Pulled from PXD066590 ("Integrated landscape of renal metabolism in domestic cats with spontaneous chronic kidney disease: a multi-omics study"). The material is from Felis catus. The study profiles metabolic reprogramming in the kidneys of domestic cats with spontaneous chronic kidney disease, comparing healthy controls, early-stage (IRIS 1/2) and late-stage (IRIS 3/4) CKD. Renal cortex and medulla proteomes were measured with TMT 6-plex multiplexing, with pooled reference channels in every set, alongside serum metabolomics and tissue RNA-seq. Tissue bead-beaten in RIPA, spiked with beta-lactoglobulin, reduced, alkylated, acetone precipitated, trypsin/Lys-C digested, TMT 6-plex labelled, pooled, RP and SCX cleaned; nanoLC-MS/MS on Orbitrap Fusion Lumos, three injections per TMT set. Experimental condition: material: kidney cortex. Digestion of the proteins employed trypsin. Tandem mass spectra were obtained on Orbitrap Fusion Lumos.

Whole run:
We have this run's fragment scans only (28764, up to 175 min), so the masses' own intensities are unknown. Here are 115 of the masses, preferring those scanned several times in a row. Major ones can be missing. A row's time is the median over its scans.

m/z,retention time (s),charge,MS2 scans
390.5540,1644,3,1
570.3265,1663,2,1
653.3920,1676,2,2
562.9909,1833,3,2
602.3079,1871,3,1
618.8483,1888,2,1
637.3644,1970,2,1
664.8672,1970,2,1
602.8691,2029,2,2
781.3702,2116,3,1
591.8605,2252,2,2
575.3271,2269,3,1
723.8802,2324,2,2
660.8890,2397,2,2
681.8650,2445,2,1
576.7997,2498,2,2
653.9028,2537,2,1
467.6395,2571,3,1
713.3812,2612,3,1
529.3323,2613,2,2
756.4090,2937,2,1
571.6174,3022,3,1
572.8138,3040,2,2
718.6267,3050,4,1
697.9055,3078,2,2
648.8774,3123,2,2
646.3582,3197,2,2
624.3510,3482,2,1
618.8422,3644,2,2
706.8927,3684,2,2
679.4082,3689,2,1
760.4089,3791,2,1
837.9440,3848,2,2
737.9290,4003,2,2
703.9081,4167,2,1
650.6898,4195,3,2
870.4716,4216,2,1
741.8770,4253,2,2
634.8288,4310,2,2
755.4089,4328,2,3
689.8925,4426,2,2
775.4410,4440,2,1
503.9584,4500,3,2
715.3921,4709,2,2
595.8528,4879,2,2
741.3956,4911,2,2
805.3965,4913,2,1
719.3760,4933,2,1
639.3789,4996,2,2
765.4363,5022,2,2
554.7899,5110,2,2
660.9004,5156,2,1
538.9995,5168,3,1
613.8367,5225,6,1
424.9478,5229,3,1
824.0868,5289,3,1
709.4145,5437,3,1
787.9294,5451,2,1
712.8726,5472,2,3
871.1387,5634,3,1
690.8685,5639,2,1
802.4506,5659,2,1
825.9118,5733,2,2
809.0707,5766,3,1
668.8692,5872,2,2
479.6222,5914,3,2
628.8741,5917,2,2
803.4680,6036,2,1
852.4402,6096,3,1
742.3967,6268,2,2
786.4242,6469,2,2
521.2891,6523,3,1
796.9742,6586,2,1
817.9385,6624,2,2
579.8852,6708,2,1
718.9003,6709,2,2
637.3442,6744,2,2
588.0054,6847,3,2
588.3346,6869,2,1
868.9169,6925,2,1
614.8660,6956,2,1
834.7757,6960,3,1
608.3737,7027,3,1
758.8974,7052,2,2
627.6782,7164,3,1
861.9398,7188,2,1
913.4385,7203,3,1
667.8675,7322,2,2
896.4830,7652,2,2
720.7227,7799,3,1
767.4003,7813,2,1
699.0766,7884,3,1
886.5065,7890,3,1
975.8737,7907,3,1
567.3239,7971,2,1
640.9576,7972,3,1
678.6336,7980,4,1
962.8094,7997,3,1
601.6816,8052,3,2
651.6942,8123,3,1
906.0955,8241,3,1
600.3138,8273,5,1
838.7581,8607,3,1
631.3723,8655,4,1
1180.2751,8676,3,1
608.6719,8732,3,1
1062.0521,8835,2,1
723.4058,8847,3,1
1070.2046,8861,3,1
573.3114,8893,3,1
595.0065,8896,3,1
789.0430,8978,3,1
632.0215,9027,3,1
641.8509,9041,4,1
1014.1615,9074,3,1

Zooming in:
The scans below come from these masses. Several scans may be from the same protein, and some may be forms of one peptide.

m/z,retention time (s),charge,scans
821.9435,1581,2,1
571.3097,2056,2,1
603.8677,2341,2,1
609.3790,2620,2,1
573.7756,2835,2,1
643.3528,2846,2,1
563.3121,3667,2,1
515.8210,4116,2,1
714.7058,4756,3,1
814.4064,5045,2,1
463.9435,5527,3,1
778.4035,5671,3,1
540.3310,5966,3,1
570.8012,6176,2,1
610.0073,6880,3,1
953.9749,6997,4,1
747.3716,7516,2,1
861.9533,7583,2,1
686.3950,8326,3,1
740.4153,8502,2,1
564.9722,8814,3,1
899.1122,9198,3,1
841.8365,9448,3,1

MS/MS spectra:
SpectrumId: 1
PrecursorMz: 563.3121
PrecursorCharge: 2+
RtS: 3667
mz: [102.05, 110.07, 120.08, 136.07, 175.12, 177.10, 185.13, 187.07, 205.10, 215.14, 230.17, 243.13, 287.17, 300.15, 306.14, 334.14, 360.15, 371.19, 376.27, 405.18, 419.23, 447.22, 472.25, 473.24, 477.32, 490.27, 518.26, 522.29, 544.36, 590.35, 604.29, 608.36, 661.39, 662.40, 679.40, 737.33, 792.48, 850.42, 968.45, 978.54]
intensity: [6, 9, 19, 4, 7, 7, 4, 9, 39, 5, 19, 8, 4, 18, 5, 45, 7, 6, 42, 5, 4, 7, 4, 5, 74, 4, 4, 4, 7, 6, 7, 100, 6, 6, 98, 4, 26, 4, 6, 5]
Labelled peaks: {"y1 +K[+229.1629]": 376.27, "y2 +T": 477.32, "y3 +M": 608.36, "y4 +A": 679.40, "y5 +L": 792.48, "y7 +GE": 978.54, "b2 +FG": 205.10, "b3 +E": 334.14, "b4 +L": 447.22, "b5 +A": 518.26, "y3-H2O": 590.35, "y4-H2O": 661.39, "a2": 177.10, "a3": 306.14, "a4": 419.23, "a5": 490.27, "int LA": 185.13, "int GE": 187.07, "int EL-CO": 215.14, "int EL": 243.13, "int GEL": 300.15, "int GELA": 371.19, "Imm-E": 102.05, "Imm-F": 120.08, "cleaved tag": 230.17}
Top candidate: FGELAMTK[+229.1629]
Confidence: confident
Source protein: enoyl-CoA hydratase (HADHA, A0ABI7XMS2)

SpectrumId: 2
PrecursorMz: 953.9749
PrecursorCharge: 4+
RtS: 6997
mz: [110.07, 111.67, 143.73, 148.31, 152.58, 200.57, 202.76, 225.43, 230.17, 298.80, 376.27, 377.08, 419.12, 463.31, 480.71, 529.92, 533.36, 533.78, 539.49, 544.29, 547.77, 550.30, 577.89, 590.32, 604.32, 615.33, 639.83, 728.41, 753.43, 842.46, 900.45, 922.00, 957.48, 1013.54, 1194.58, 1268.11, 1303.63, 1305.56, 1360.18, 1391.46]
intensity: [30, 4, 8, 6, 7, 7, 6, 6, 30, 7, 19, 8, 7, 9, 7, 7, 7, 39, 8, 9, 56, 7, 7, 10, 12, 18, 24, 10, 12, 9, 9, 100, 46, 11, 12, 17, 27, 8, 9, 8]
Labelled peaks: {"y1 +K[+229.1629]": 376.27, "y4 +TFE": 753.43, "y13^2+": 1013.54, "y16^2+ +SC[+57.0215]D": 1194.58, "y17^2+ +F": 1268.11, "y18^2+ +A": 1303.63, "y19^2+ +L": 1360.18, "b5": 615.33, "b6 +L": 728.41, "b8 +GG": 842.46, "b9 +D": 957.48, "b10^2+ +H": 547.77, "b11^2+ +L": 604.32, "b12^2+ +A": 639.83, "Imm-H": 110.07, "cleaved tag": 230.17}
Top candidate: [+229.1629]-AAAGDLGGDHLAFSC[+57.0215]DVAK[+229.1629]EC[+57.0215]DVQNTFEK[+229.1629]
Confidence: probable
Source protein: 3-ketoacyl-[acyl-carrier-protein] reductase beta subunit (CBR4, A0ABI7WR61)

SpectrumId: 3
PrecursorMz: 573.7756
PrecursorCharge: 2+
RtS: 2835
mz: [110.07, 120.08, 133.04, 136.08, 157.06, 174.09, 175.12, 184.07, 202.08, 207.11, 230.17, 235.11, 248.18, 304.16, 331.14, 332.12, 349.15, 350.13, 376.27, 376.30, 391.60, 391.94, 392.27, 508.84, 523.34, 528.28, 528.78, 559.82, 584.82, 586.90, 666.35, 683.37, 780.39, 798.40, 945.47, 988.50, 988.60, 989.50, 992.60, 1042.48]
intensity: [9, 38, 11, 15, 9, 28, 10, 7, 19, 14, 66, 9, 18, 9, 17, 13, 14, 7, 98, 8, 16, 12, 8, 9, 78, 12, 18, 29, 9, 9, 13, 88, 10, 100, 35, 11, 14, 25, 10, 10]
Labelled peaks: {"y1 +K[+229.1629]": 376.27, "y2 +F": 523.34, "y3 +C[+57.0215]": 683.37, "y4 +D": 798.40, "y5 +F": 945.47, "b2 +NS": 202.08, "b3 +F": 349.15, "y4-H2O": 780.39, "b2-H2O": 184.07, "b3-H2O": 331.14, "b3-NH3": 332.12, "a2": 174.09, "int SF-CO": 207.11, "int SF": 235.11, "int SFD": 350.13, "Imm-F": 120.08, "Imm-C(cam)": 133.04, "cleaved tag": 230.17}
Top candidate: NSFDC[+57.0215]FK[+229.1629]
Confidence: confident
Source protein: EF-hand domain-containing protein (SLC25A13, A0ABI7WB65)

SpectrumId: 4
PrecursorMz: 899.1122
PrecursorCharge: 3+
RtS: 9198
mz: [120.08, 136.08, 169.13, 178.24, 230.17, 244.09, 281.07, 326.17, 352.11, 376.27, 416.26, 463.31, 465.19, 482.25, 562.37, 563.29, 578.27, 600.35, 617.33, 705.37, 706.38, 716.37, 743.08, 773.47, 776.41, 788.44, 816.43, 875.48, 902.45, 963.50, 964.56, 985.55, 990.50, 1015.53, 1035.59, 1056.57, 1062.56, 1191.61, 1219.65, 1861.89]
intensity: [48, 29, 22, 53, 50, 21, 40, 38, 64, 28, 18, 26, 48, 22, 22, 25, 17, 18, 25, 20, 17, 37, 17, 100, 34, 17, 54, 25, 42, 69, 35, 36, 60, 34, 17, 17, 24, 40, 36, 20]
Labelled peaks: {"y3 +QIR": 416.26, "y6 +AND": 716.37, "y7 +W": 902.45, "y8 +I": 1015.53, "b3 +[+229.1629]-ELQ": 600.35, "b5 +SE": 816.43, "b6 +F": 963.50, "b7 +V": 1062.56, "b8 +E": 1191.61, "y15-H2O": 1861.89, "a5": 788.44, "Imm-F": 120.08, "cleaved tag": 230.17}
Top candidate: [+229.1629]-ELQSEFVEVM[+15.9949]NEIWANDQIR
Confidence: probable
Source protein: enoyl-CoA hydratase (HADHA, A0ABI7XMS2)

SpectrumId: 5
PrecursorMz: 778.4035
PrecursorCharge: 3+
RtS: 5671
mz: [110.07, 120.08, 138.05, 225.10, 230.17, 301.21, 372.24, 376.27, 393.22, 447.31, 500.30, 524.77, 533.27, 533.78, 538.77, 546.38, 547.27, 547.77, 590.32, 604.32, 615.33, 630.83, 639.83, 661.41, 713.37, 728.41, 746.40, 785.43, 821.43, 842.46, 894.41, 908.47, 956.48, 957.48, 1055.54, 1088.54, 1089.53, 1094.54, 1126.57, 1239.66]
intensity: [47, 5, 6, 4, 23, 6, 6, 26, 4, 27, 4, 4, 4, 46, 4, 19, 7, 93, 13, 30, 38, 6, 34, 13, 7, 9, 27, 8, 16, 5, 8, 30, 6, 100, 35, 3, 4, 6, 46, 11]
Against scan 2, this peptide measures about 1479.68 Da lighter. Shared peaks include that scan's b5, b6, b8, b9, b10^2+, b11^2+, b12^2+ and y1.
Labelled peaks: {"y1 +K[+229.1629]": 376.27, "y2 +A": 447.31, "y3 +V": 546.38, "y4 +D": 661.41, "y5 +C[+57.0215]": 821.43, "y6 +S": 908.47, "y7 +F": 1055.54, "y8 +A": 1126.57, "y9 +L": 1239.66, "b1 +[+229.1629]-A": 301.21, "b2 +A": 372.24, "b4 +AG": 500.30, "b5 +D": 615.33, "b6 +L": 728.41, "b7 +G": 785.43, "b8 +G": 842.46, "b9 +D": 957.48, "b10 +H": 1094.54, "b10^2+": 547.77, "b11^2+ +L": 604.32, "b12^2+ +A": 639.83, "b13^2+ +F": 713.37, "b16^2+ +SC[+57.0215]D": 894.41, "b10-H2O^2+": 538.77, "b12-H2O^2+": 630.83, "Imm-H": 110.07, "Imm-F": 120.08, "cleaved tag": 230.17}
Top candidate: [+229.1629]-AAAGDLGGDHLAFSC[+57.0215]DVAK[+229.1629]
Confidence: confident
Source protein: 3-ketoacyl-[acyl-carrier-protein] reductase beta subunit (CBR4, A0ABI7WR61)

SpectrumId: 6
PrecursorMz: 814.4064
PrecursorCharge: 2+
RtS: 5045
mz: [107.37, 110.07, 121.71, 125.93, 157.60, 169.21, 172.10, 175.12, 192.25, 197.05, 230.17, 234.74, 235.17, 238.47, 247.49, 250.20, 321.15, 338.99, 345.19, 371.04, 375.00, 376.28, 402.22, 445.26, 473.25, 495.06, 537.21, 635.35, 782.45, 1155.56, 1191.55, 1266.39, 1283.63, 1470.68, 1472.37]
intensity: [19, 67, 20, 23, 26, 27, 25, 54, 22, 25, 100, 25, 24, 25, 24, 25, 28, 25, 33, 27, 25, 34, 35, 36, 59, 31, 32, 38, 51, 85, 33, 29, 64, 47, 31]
Labelled peaks: {"y1 +R": 175.12, "y10": 1155.56, "y12 +GA": 1283.63, "b1 +[+229.1629]-D": 345.19, "b2 +G": 402.22, "b3 +A": 473.25, "b10": 1191.55, "y2-NH3": 321.15, "a3": 445.26, "cleaved tag": 230.17}
Top candidate: [+229.1629]-DGAPC[+57.0215]VFGGTVYR
Confidence: probable
Source protein: CCN family member 2 (CCN2, A0ABI7XJX4)

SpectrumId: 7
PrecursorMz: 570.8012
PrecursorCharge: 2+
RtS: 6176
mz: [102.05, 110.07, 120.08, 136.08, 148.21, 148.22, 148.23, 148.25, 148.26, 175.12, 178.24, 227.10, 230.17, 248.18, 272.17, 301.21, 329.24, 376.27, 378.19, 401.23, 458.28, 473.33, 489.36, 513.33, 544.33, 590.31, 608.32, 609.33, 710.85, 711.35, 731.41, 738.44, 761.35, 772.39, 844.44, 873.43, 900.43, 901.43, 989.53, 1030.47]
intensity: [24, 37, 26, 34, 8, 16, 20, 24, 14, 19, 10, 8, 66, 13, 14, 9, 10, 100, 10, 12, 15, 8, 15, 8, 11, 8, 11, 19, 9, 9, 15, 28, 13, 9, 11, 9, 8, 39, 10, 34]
Labelled peaks: nothing assigned
Top candidate: not identified

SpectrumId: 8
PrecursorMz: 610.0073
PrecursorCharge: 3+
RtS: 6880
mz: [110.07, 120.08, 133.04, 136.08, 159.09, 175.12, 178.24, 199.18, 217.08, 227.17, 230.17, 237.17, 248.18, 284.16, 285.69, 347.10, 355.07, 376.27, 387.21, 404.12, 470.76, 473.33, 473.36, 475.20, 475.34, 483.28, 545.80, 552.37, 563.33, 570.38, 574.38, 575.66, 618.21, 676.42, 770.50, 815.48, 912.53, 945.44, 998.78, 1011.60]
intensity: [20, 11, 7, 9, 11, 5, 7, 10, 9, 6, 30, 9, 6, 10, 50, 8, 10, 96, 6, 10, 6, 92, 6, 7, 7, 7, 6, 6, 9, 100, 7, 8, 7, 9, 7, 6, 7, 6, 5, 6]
Labelled peaks: {"y1 +K[+229.1629]": 376.27, "y2 +P": 473.33, "y2^2+": 237.17, "y3 +P": 570.38, "y3^2+": 285.69, "y5 +SL": 770.50, "b2 +IL": 227.17, "b3 +C[+57.0215]": 387.21, "b9": 945.44, "y3-H2O": 552.37, "a2": 199.18, "int DT": 217.08, "int C[+57.0215]GE": 347.10, "int C[+57.0215]GEG": 404.12, "Imm-C(cam)": 133.04, "cleaved tag": 230.17}
Top candidate: ILC[+57.0215]GEGVDTLSLPPK[+229.1629]
Confidence: confident
Source protein: Aldehyde dehydrogenase domain-containing protein (ALDH8A1, A0ABI7X8L8)

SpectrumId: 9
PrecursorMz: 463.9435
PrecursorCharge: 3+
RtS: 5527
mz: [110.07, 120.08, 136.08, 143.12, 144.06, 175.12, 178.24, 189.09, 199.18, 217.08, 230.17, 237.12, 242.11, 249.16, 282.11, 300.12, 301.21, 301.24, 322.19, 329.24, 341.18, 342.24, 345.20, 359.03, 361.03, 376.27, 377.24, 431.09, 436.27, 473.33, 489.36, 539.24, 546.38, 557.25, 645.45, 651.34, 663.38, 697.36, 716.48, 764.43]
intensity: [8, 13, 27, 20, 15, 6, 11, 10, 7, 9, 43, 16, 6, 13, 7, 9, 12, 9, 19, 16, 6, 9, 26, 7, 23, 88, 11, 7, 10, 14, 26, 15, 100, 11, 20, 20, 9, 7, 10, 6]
Labelled peaks: {"y1 +K[+229.1629]": 376.27, "y2 +L": 489.36, "y3 +G": 546.38, "y4 +V": 645.45, "y5 +A": 716.48, "b2 +DT": 217.08, "b3-H2O": 300.12, "b6-H2O": 557.25, "a2": 189.09, "cleaved tag": 230.17}
Top candidate: DTTASVVAVGLK[+229.1629]
Confidence: confident
Source protein: enoyl-CoA hydratase (HADHA, A0ABI7XMS2)

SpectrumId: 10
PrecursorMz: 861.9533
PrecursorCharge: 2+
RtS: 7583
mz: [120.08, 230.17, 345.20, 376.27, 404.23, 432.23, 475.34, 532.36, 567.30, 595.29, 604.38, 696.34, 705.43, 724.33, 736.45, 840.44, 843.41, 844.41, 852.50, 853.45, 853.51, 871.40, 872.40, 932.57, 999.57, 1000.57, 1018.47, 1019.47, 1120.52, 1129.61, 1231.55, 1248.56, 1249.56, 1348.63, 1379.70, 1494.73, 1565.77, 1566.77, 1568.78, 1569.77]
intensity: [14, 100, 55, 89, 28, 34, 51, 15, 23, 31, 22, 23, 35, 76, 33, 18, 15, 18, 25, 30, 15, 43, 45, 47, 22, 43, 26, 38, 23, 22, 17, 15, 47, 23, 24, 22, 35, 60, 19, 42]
Labelled peaks: {"y1 +K[+229.1629]": 376.27, "y2 +V": 475.34, "y3 +E": 604.38, "y4 +T": 705.43, "y5 +F": 852.50, "y6 +F": 999.57, "b1 +[+229.1629]-D": 345.20, "b2 +S": 432.23, "b3 +Y": 595.29, "b4 +E": 724.33, "b5 +F": 871.40, "b6 +F": 1018.47, "b8 +TE": 1248.56, "a2": 404.23, "a3": 567.30, "a4": 696.34, "a5": 843.41, "Imm-F": 120.08, "cleaved tag": 230.17, "b5 M+1": 872.40}
Top candidate: [+229.1629]-DSYEFFTEVK[+229.1629]
Confidence: confident
Source protein: Aldehyde dehydrogenase domain-containing protein (ALDH8A1, A0ABI7X8L8)

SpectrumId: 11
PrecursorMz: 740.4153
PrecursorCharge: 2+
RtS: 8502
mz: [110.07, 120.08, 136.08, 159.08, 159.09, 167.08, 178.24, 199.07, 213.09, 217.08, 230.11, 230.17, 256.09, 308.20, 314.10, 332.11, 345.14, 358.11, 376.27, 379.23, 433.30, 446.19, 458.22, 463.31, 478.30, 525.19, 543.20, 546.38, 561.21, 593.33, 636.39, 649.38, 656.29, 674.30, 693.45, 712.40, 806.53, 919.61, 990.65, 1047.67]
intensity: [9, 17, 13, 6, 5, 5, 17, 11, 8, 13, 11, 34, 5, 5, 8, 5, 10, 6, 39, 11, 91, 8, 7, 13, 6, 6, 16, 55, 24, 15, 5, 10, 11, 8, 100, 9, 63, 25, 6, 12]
Labelled peaks: {"y1 +K[+229.1629]": 376.27, "y2 +G": 433.30, "y3 +I": 546.38, "y4 +F": 693.45, "y5 +L": 806.53, "y6 +L": 919.61, "y7 +A": 990.65, "y8 +G": 1047.67, "b2 +DT": 217.08, "b3 +D": 332.11, "b6 +TGA": 561.21, "b7 +L": 674.30, "b2-H2O": 199.07, "b3-H2O": 314.10, "b6-H2O": 543.20, "b7-H2O": 656.29, "int TG": 159.08, "int TGA": 230.11, "int DTGA": 345.14, "Imm-F": 120.08, "cleaved tag": 230.17}
Top candidate: DTDTGALLFIGK[+229.1629]
Confidence: confident
Source protein: Pigment epithelium-derived factor (SERPINF1, Q95121, Bos taurus), a common contaminant

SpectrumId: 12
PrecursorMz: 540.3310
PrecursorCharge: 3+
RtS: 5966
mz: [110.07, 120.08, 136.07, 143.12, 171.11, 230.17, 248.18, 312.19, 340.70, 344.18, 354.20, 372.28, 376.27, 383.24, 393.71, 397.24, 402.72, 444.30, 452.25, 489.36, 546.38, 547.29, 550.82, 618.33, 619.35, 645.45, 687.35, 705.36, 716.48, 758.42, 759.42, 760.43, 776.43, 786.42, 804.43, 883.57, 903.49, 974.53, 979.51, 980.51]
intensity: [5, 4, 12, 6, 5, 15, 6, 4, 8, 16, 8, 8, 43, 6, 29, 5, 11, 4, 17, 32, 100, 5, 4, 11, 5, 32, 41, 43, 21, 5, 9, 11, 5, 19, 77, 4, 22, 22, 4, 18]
Compared with scan 9, this peptide measures about 229.16 Da heavier. Shared peaks include that scan's y1, y2, y3, y4 and y5.
Labelled peaks: {"y1 +K[+229.1629]": 376.27, "y2 +L": 489.36, "y3 +G": 546.38, "y4 +V": 645.45, "y5 +A": 716.48, "b3 +[+229.1629]-DTT": 547.29, "b4 +A": 618.33, "b5 +S": 705.36, "b6 +V": 804.43, "b7 +V": 903.49, "b8 +A": 974.53, "b5-H2O": 687.35, "b6-H2O": 786.42, "a6": 776.43, "int VA-CO": 143.12, "int VA": 171.11, "cleaved tag": 230.17}
Top candidate: [+229.1629]-DTTASVVAVGLK[+229.1629]
Confidence: confident
Source protein: enoyl-CoA hydratase (HADHA, A0ABI7XMS2)

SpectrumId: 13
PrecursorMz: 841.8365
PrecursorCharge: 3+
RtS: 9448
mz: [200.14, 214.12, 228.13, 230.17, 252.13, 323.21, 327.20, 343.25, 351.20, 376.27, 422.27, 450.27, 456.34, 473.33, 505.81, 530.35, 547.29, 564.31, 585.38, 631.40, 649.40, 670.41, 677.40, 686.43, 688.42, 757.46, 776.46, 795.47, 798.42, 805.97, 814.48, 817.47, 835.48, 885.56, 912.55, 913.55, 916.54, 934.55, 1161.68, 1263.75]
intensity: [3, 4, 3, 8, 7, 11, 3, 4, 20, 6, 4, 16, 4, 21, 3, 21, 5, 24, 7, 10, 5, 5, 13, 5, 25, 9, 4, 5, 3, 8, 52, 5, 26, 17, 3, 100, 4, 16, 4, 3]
Labelled peaks: {"y1 +K[+229.1629]": 376.27, "y2 +P": 473.33, "y3 +G": 530.35, "y4 +T": 631.40, "y5 +G": 688.42, "y6 +F": 835.48, "y7 +V": 934.55, "y9 +NI": 1161.68, "y14^2+": 805.97, "b1 +[+229.1629]-L": 343.25, "b2 +L": 456.34, "b3 +E": 585.38, "b4 +T": 686.43, "b5 +A": 757.46, "b6 +G": 814.48, "b7 +V": 913.55, "b11": 1263.75, "y5-H2O": 670.41, "y6-H2O": 817.47, "y7-H2O": 916.54, "a7": 885.56, "int NI-CO": 200.14, "int VN": 214.12, "int NI": 228.13, "int PPG": 252.13, "int VNI": 327.20, "int GVPP": 351.20, "int PPGVV": 450.27, "int PPGVVN": 564.31, "cleaved tag": 230.17}
Top candidate: [+229.1629]-LLETAGVPPGVVNIVFGTGPK[+229.1629]
Confidence: confident
Source protein: Aldehyde dehydrogenase domain-containing protein (ALDH8A1, A0ABI7X8L8)

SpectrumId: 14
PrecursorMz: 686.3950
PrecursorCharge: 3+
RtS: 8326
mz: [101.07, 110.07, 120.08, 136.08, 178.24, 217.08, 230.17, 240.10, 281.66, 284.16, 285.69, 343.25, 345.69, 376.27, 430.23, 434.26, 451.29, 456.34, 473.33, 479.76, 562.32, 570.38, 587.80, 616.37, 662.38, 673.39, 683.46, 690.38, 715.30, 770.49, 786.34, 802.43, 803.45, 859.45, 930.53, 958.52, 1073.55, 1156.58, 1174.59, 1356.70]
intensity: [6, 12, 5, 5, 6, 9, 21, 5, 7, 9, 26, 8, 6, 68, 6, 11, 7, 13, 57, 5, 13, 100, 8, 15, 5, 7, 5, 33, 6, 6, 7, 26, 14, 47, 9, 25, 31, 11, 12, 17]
Relative to scan 8, this peptide measures about 229.16 Da heavier. Recurring here: that scan's y1, y2, y3, y3^2+ and y5. Moved by the same mass: scan 8's b2 to 456.34, b3 to 616.37, b9 to 1174.59.
Labelled peaks: {"y1 +K[+229.1629]": 376.27, "y2 +P": 473.33, "y3 +P": 570.38, "y3^2+": 285.69, "y4 +L": 683.46, "y5 +S": 770.49, "b1 +[+229.1629]-I": 343.25, "b2 +L": 456.34, "b3 +C[+57.0215]": 616.37, "b4 +G": 673.39, "b5 +E": 802.43, "b6 +G": 859.45, "b7 +V": 958.52, "b8 +D": 1073.55, "b9 +T": 1174.59, "b9-H2O": 1156.58, "b11-H2O": 1356.70, "a7": 930.53, "int DT": 217.08, "cleaved tag": 230.17}
Top candidate: [+229.1629]-ILC[+57.0215]GEGVDTLSLPPK[+229.1629]
Confidence: confident
Source protein: Aldehyde dehydrogenase domain-containing protein (ALDH8A1, A0ABI7X8L8)

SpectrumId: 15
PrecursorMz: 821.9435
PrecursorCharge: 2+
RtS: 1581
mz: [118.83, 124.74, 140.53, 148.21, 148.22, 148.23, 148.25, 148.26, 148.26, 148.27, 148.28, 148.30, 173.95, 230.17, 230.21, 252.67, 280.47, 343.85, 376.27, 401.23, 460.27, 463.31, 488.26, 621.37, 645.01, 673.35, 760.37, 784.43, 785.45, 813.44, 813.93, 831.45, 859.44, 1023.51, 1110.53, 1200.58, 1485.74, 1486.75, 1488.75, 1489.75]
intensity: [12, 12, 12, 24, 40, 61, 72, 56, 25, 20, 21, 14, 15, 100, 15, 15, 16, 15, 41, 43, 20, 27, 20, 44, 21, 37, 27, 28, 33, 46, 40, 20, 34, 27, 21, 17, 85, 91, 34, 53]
Labelled peaks: {"y1 +K[+229.1629]": 376.27, "y2 +S": 463.31, "y4 +SA": 621.37, "y5 +Y": 784.43, "b2 +[+229.1629]-GN": 401.23, "b3 +S": 488.26, "b5 +GQ": 673.35, "b6 +S": 760.37, "b7 +V": 859.44, "a3": 460.27, "a7": 831.45, "parent-NH3^2+": 813.44, "cleaved tag": 230.17}
Top candidate: [+229.1629]-GNSGQSVYSASK[+229.1629]
Confidence: confident
Source protein: 3-ketoacyl-[acyl-carrier-protein] reductase beta subunit (CBR4, A0ABI7WR61)

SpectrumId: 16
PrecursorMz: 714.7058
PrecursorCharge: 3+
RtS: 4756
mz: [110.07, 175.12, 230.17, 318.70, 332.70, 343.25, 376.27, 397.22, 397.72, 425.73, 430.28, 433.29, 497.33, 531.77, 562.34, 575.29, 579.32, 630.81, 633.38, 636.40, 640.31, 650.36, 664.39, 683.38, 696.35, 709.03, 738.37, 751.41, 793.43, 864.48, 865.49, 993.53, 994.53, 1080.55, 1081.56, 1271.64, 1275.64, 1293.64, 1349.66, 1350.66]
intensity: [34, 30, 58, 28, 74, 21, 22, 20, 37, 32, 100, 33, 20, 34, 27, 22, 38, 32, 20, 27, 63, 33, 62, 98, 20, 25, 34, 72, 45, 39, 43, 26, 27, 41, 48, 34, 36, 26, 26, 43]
Labelled peaks: {"y1 +R": 175.12, "y5": 579.32, "y6 +A": 650.36, "y7 +T": 751.41, "y8 +L": 864.48, "y9 +E": 993.53, "y10 +S": 1080.55, "y13 +GPD": 1349.66, "b1 +[+229.1629]-L": 343.25, "b2 +S": 430.28, "b4 +PH": 664.39, "b4^2+": 332.70, "b5 +E": 793.43, "b5^2+": 397.22, "b6^2+ +G": 425.73, "b8^2+ +PD": 531.77, "b9^2+ +S": 575.29, "b11^2+ +EL": 696.35, "b10-H2O^2+": 630.81, "a4": 636.40, "parent-NH3^3+": 709.03, "Imm-H": 110.07, "cleaved tag": 230.17, "y8 M+1": 865.49, "y9 M+1": 994.53, "y10 M+1": 1081.56}
Top candidate: [+229.1629]-LSPHEGPDSELTAGALYR
Confidence: confident
Source protein: Dynactin subunit 1 (DCTN1, A0ABI7YC85)

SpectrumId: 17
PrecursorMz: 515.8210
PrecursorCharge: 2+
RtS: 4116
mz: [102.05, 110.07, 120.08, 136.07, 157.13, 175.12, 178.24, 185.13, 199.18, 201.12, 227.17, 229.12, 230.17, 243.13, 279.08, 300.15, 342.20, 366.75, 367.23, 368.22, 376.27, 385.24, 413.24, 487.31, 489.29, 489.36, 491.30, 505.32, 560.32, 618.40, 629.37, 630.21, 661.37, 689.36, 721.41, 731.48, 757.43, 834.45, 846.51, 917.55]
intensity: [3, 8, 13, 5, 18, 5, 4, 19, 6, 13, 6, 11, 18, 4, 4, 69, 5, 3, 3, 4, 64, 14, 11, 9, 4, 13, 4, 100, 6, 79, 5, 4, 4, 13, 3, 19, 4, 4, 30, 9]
Labelled peaks: {"y1 +K[+229.1629]": 376.27, "y2 +E": 505.32, "y3 +L": 618.40, "y4 +L": 731.48, "y5 +D": 846.51, "y6 +A": 917.55, "b2 +LA": 185.13, "b3 +D": 300.15, "b4 +L": 413.24, "y2-H2O": 487.31, "a2": 157.13, "a4": 385.24, "int LL-CO": 199.18, "int DL-CO": 201.12, "int LL": 227.17, "int DL": 229.12, "int LE": 243.13, "int DLL": 342.20, "Imm-E": 102.05, "cleaved tag": 230.17}
Top candidate: LADLLEK[+229.1629]
Confidence: confident
Source protein: Aldehyde dehydrogenase domain-containing protein (ALDH8A1, A0ABI7X8L8)

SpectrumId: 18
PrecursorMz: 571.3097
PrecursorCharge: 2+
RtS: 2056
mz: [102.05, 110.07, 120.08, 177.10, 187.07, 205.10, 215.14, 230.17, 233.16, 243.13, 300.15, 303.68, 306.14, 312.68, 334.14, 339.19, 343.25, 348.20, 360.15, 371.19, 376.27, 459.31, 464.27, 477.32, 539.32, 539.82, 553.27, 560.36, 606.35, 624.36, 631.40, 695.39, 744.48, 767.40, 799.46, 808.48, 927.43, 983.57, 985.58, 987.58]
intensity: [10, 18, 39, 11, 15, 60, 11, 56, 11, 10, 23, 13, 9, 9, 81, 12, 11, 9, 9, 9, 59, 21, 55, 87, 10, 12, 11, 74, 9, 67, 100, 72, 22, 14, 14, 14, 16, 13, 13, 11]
Relative to scan 1, the neutral mass is about 16.00 Da heavier. Recurring here: scan 1's b2, b3, y1 and y2. Moved by the same mass: scan 1's y3 to 624.36, y4 to 695.39, y5 to 808.48.
Labelled peaks: {"y1 +K[+229.1629]": 376.27, "y2 +T": 477.32, "y3 +M[+15.9949]": 624.36, "y4 +A": 695.39, "y4^2+": 348.20, "y5 +L": 808.48, "b2 +FG": 205.10, "b3 +E": 334.14, "y2-H2O": 459.31, "y3-CH4SO": 560.36, "y3-H2O": 606.35, "y4-CH4SO": 631.40, "y4-H2O^2+": 339.19, "y5-CH4SO": 744.48, "a2": 177.10, "a3": 306.14, "int GE": 187.07, "int EL-CO": 215.14, "int EL": 243.13, "int GEL": 300.15, "int GELA": 371.19, "Imm-E": 102.05, "Imm-F": 120.08, "cleaved tag": 230.17}
Top candidate: FGELAM[+15.9949]TK[+229.1629]
Confidence: confident
Source protein: enoyl-CoA hydratase (HADHA, A0ABI7XMS2)

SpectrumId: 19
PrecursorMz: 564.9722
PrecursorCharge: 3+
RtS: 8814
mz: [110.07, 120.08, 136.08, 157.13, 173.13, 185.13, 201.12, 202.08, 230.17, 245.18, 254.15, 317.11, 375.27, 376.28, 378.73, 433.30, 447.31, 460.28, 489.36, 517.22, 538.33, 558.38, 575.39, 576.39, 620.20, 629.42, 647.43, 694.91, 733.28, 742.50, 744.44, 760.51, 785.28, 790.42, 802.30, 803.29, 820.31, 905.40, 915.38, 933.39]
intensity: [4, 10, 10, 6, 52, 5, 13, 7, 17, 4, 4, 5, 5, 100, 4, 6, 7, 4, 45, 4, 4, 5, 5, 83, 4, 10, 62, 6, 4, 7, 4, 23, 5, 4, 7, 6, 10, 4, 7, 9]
Labelled peaks: {"y1 +K[+229.1629]": 376.28, "y2 +L": 489.36, "y2^2+": 245.18, "y3 +S": 576.39, "y4 +A": 647.43, "y5 +L": 760.51, "b2 +SL": 201.12, "b5 +NSD": 517.22, "b8 +MDG": 820.31, "b9 +I": 933.39, "y3-H2O": 558.38, "y4-H2O": 629.42, "y5-H2O": 742.50, "b8-H2O": 802.30, "b8-NH3": 803.29, "b9-H2O": 915.38, "a2": 173.13, "a9": 905.40, "int LA-CO": 157.13, "int LA": 185.13, "int NS": 202.08, "int NSD": 317.11, "cleaved tag": 230.17}
Top candidate: SLNSDMDGILASLK[+229.1629]
Confidence: confident
Source protein: enoyl-CoA hydratase (HADHA, A0ABI7XMS2)

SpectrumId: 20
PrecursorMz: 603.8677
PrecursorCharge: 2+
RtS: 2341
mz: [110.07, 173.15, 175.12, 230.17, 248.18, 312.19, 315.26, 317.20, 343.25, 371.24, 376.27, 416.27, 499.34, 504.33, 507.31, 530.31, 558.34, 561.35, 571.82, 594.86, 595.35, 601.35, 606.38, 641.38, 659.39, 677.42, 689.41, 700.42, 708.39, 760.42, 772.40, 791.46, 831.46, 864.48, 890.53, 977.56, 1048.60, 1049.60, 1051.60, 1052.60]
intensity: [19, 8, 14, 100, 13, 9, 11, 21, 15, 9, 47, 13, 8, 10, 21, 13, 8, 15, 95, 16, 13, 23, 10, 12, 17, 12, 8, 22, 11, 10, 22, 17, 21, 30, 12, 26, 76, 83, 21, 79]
Labelled peaks: {"y1 +K[+229.1629]": 376.27, "y4 +C[+57.0215]TA": 708.39, "y6 +GV": 864.48, "b1 +[+229.1629]-I": 343.25, "b3 +GV": 499.34, "b5 +C[+57.0215]T": 760.42, "b6 +A": 831.46, "a1": 315.26, "parent-H2O^2+": 594.86, "parent-NH3^2+": 595.35, "cleaved tag": 230.17}
Top candidate: [+229.1629]-IGVC[+57.0215]TAK[+229.1629]
Confidence: possible
Close rivals: [+229.1629]-ITNAMAK[+229.1629] (unlikely)
Source protein: CCN family member 2 (CCN2, A0ABI7XJX4), if the peptide is right

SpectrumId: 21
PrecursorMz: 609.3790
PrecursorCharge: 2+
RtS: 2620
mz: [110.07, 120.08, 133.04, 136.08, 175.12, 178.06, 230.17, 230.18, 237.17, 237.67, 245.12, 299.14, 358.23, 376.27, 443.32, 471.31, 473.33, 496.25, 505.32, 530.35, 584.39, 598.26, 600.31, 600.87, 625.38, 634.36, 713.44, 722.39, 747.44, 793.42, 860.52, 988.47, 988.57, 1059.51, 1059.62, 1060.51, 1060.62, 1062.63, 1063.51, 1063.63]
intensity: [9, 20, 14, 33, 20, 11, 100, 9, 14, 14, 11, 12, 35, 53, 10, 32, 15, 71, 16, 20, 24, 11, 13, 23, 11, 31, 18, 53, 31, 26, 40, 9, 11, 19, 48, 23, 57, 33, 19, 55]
Labelled peaks: {"y1 +K[+229.1629]": 376.27, "y2 +E": 505.32, "y3 +E": 634.36, "y4 +L": 747.44, "y5 +L": 860.52, "b2 +[+229.1629]-AG": 358.23, "b3 +L": 471.31, "b4 +L": 584.39, "b5 +E": 713.44, "a3": 443.32, "parent-NH3^2+": 600.87, "cleaved tag": 230.17}
Top candidate: [+229.1629]-AGLLEEK[+229.1629]
Confidence: probable
Source protein: Coiled-coil domain-containing protein 170-like (A0ABI8A3E0)

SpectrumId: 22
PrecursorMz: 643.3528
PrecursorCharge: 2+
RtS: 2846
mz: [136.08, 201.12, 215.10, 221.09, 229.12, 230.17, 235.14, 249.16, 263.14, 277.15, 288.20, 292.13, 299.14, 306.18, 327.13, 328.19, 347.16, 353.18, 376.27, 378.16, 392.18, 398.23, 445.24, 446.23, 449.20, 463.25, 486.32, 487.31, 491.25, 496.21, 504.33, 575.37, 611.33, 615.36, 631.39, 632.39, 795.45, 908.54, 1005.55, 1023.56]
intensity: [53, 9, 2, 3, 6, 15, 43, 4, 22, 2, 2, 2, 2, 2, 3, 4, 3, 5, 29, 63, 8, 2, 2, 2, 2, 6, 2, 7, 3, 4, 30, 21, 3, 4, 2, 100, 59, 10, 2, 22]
Labelled peaks: {"y1 +K[+229.1629]": 376.27, "y2 +Q": 504.33, "y3 +A": 575.37, "y4 +G": 632.39, "y5 +Y": 795.45, "y5^2+": 398.23, "y6 +L": 908.54, "y7 +D": 1023.56, "b2 +YV": 263.14, "b3 +D": 378.16, "b4 +L": 491.25, "y2-H2O": 486.32, "y2-NH3": 487.31, "y4-NH3": 615.36, "y7-H2O": 1005.55, "a2": 235.14, "a4": 463.25, "int DL-CO": 201.12, "int VD": 215.10, "int YG": 221.09, "int DL": 229.12, "int LY-CO": 249.16, "int LY": 277.15, "int YGA": 292.13, "int VDL": 328.19, "int DLY": 392.18, "int DLYG": 449.20, "Imm-Y": 136.08, "cleaved tag": 230.17}
Top candidate: YVDLYGAQK[+229.1629]
Confidence: confident
Source protein: enoyl-CoA hydratase (HADHA, A0ABI7XMS2)

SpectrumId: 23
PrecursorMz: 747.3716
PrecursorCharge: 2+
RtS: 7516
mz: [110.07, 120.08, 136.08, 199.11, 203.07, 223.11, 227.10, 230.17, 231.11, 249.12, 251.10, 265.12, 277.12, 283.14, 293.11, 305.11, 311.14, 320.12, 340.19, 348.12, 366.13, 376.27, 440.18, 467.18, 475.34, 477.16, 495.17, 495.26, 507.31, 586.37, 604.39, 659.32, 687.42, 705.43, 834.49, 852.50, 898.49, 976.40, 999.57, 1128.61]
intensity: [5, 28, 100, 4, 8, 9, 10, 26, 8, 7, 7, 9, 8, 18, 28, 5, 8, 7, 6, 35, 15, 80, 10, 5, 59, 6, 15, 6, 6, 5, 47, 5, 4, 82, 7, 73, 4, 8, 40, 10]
Relative to scan 10, the neutral mass is about 229.16 Da lighter. Shared peaks include that scan's y1, y2, y3, y4, y5 and y6. Shifted by that mass: scan 10's b2 to 203.07, b3 to 366.13, b4 to 495.17.
Labelled peaks: {"y1 +K[+229.1629]": 376.27, "y2 +V": 475.34, "y3 +E": 604.39, "y4 +T": 705.43, "y5 +F": 852.50, "y6 +F": 999.57, "y7 +E": 1128.61, "b2 +DS": 203.07, "b3 +Y": 366.13, "b4 +E": 495.17, "y3-H2O": 586.37, "y4-H2O": 687.42, "y5-H2O": 834.49, "b3-H2O": 348.12, "b4-H2O": 477.16, "a4": 467.18, "int SY-CO": 223.11, "int FT-H2O": 231.11, "int FT": 249.12, "int SY": 251.10, "int YE-CO": 265.12, "int EF": 277.12, "int YE": 293.11, "int YEF": 440.18, "Imm-F": 120.08, "Imm-Y": 136.08, "cleaved tag": 230.17}
Top candidate: DSYEFFTEVK[+229.1629]
Confidence: confident
Source protein: Aldehyde dehydrogenase domain-containing protein (ALDH8A1, A0ABI7X8L8)

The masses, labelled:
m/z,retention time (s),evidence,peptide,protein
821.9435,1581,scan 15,[+229.1629]-GNSGQSVYSASK[+229.1629],CBR4
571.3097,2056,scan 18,FGELAM[+15.9949]TK[+229.1629],HADHA
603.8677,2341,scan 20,[+229.1629]-IGVC[+57.0215]TAK[+229.1629] (uncertain),"CCN2, if the peptide is right"
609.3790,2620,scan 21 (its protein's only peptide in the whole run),[+229.1629]-AGLLEEK[+229.1629],Coiled-coil domain-containing protein 170-like (A0ABI8A3E0) (rests on one peptide)
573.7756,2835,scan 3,NSFDC[+57.0215]FK[+229.1629],SLC25A13
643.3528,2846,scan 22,YVDLYGAQK[+229.1629],HADHA
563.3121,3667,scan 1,FGELAMTK[+229.1629],HADHA
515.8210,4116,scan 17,LADLLEK[+229.1629],ALDH8A1
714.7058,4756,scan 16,[+229.1629]-LSPHEGPDSELTAGALYR,DCTN1
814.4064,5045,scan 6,[+229.1629]-DGAPC[+57.0215]VFGGTVYR,CCN2
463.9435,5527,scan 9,DTTASVVAVGLK[+229.1629],HADHA
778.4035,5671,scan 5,[+229.1629]-AAAGDLGGDHLAFSC[+57.0215]DVAK[+229.1629],CBR4
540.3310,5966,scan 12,[+229.1629]-DTTASVVAVGLK[+229.1629],HADHA
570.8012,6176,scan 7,unlabelled,-
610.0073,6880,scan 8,ILC[+57.0215]GEGVDTLSLPPK[+229.1629],ALDH8A1
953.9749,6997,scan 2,[+229.1629]-AAAGDLGGDHLAFSC[+57.0215]DVAK[+229.1629]EC[+57.0215]DVQNTFEK[+229.1629],CBR4
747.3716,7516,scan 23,DSYEFFTEVK[+229.1629],ALDH8A1
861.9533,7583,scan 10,[+229.1629]-DSYEFFTEVK[+229.1629],ALDH8A1
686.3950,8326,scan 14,[+229.1629]-ILC[+57.0215]GEGVDTLSLPPK[+229.1629],ALDH8A1
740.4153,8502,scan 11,DTDTGALLFIGK[+229.1629],"SERPINF1 of Bos taurus, a contaminant"
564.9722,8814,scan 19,SLNSDMDGILASLK[+229.1629],HADHA
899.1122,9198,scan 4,[+229.1629]-ELQSEFVEVM[+15.9949]NEIWANDQIR,HADHA
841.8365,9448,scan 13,[+229.1629]-LLETAGVPPGVVNIVFGTGPK[+229.1629],ALDH8A1

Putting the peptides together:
- Scans 1, 4, 9, 12, 18, 19 and 22: 5 peptides of enoyl-CoA hydratase (HADHA, A0ABI7XMS2). These scans cover residues 67-86, 327-334, 520-531, 647-660 and 748-756 of its 791 residues.
- Scans 2, 5 and 15: 3 peptides of 3-ketoacyl-[acyl-carrier-protein] reductase beta subunit (CBR4, A0ABI7WR61). These scans cover residues 41-69 and 141-152 of its 237 residues.
- Scans 8, 10, 13, 14, 17 and 23: 4 peptides of Aldehyde dehydrogenase domain-containing protein (ALDH8A1, A0ABI7X8L8). These scans cover residues 107-113, 224-244, 383-397 and 503-512 of its 518 residues.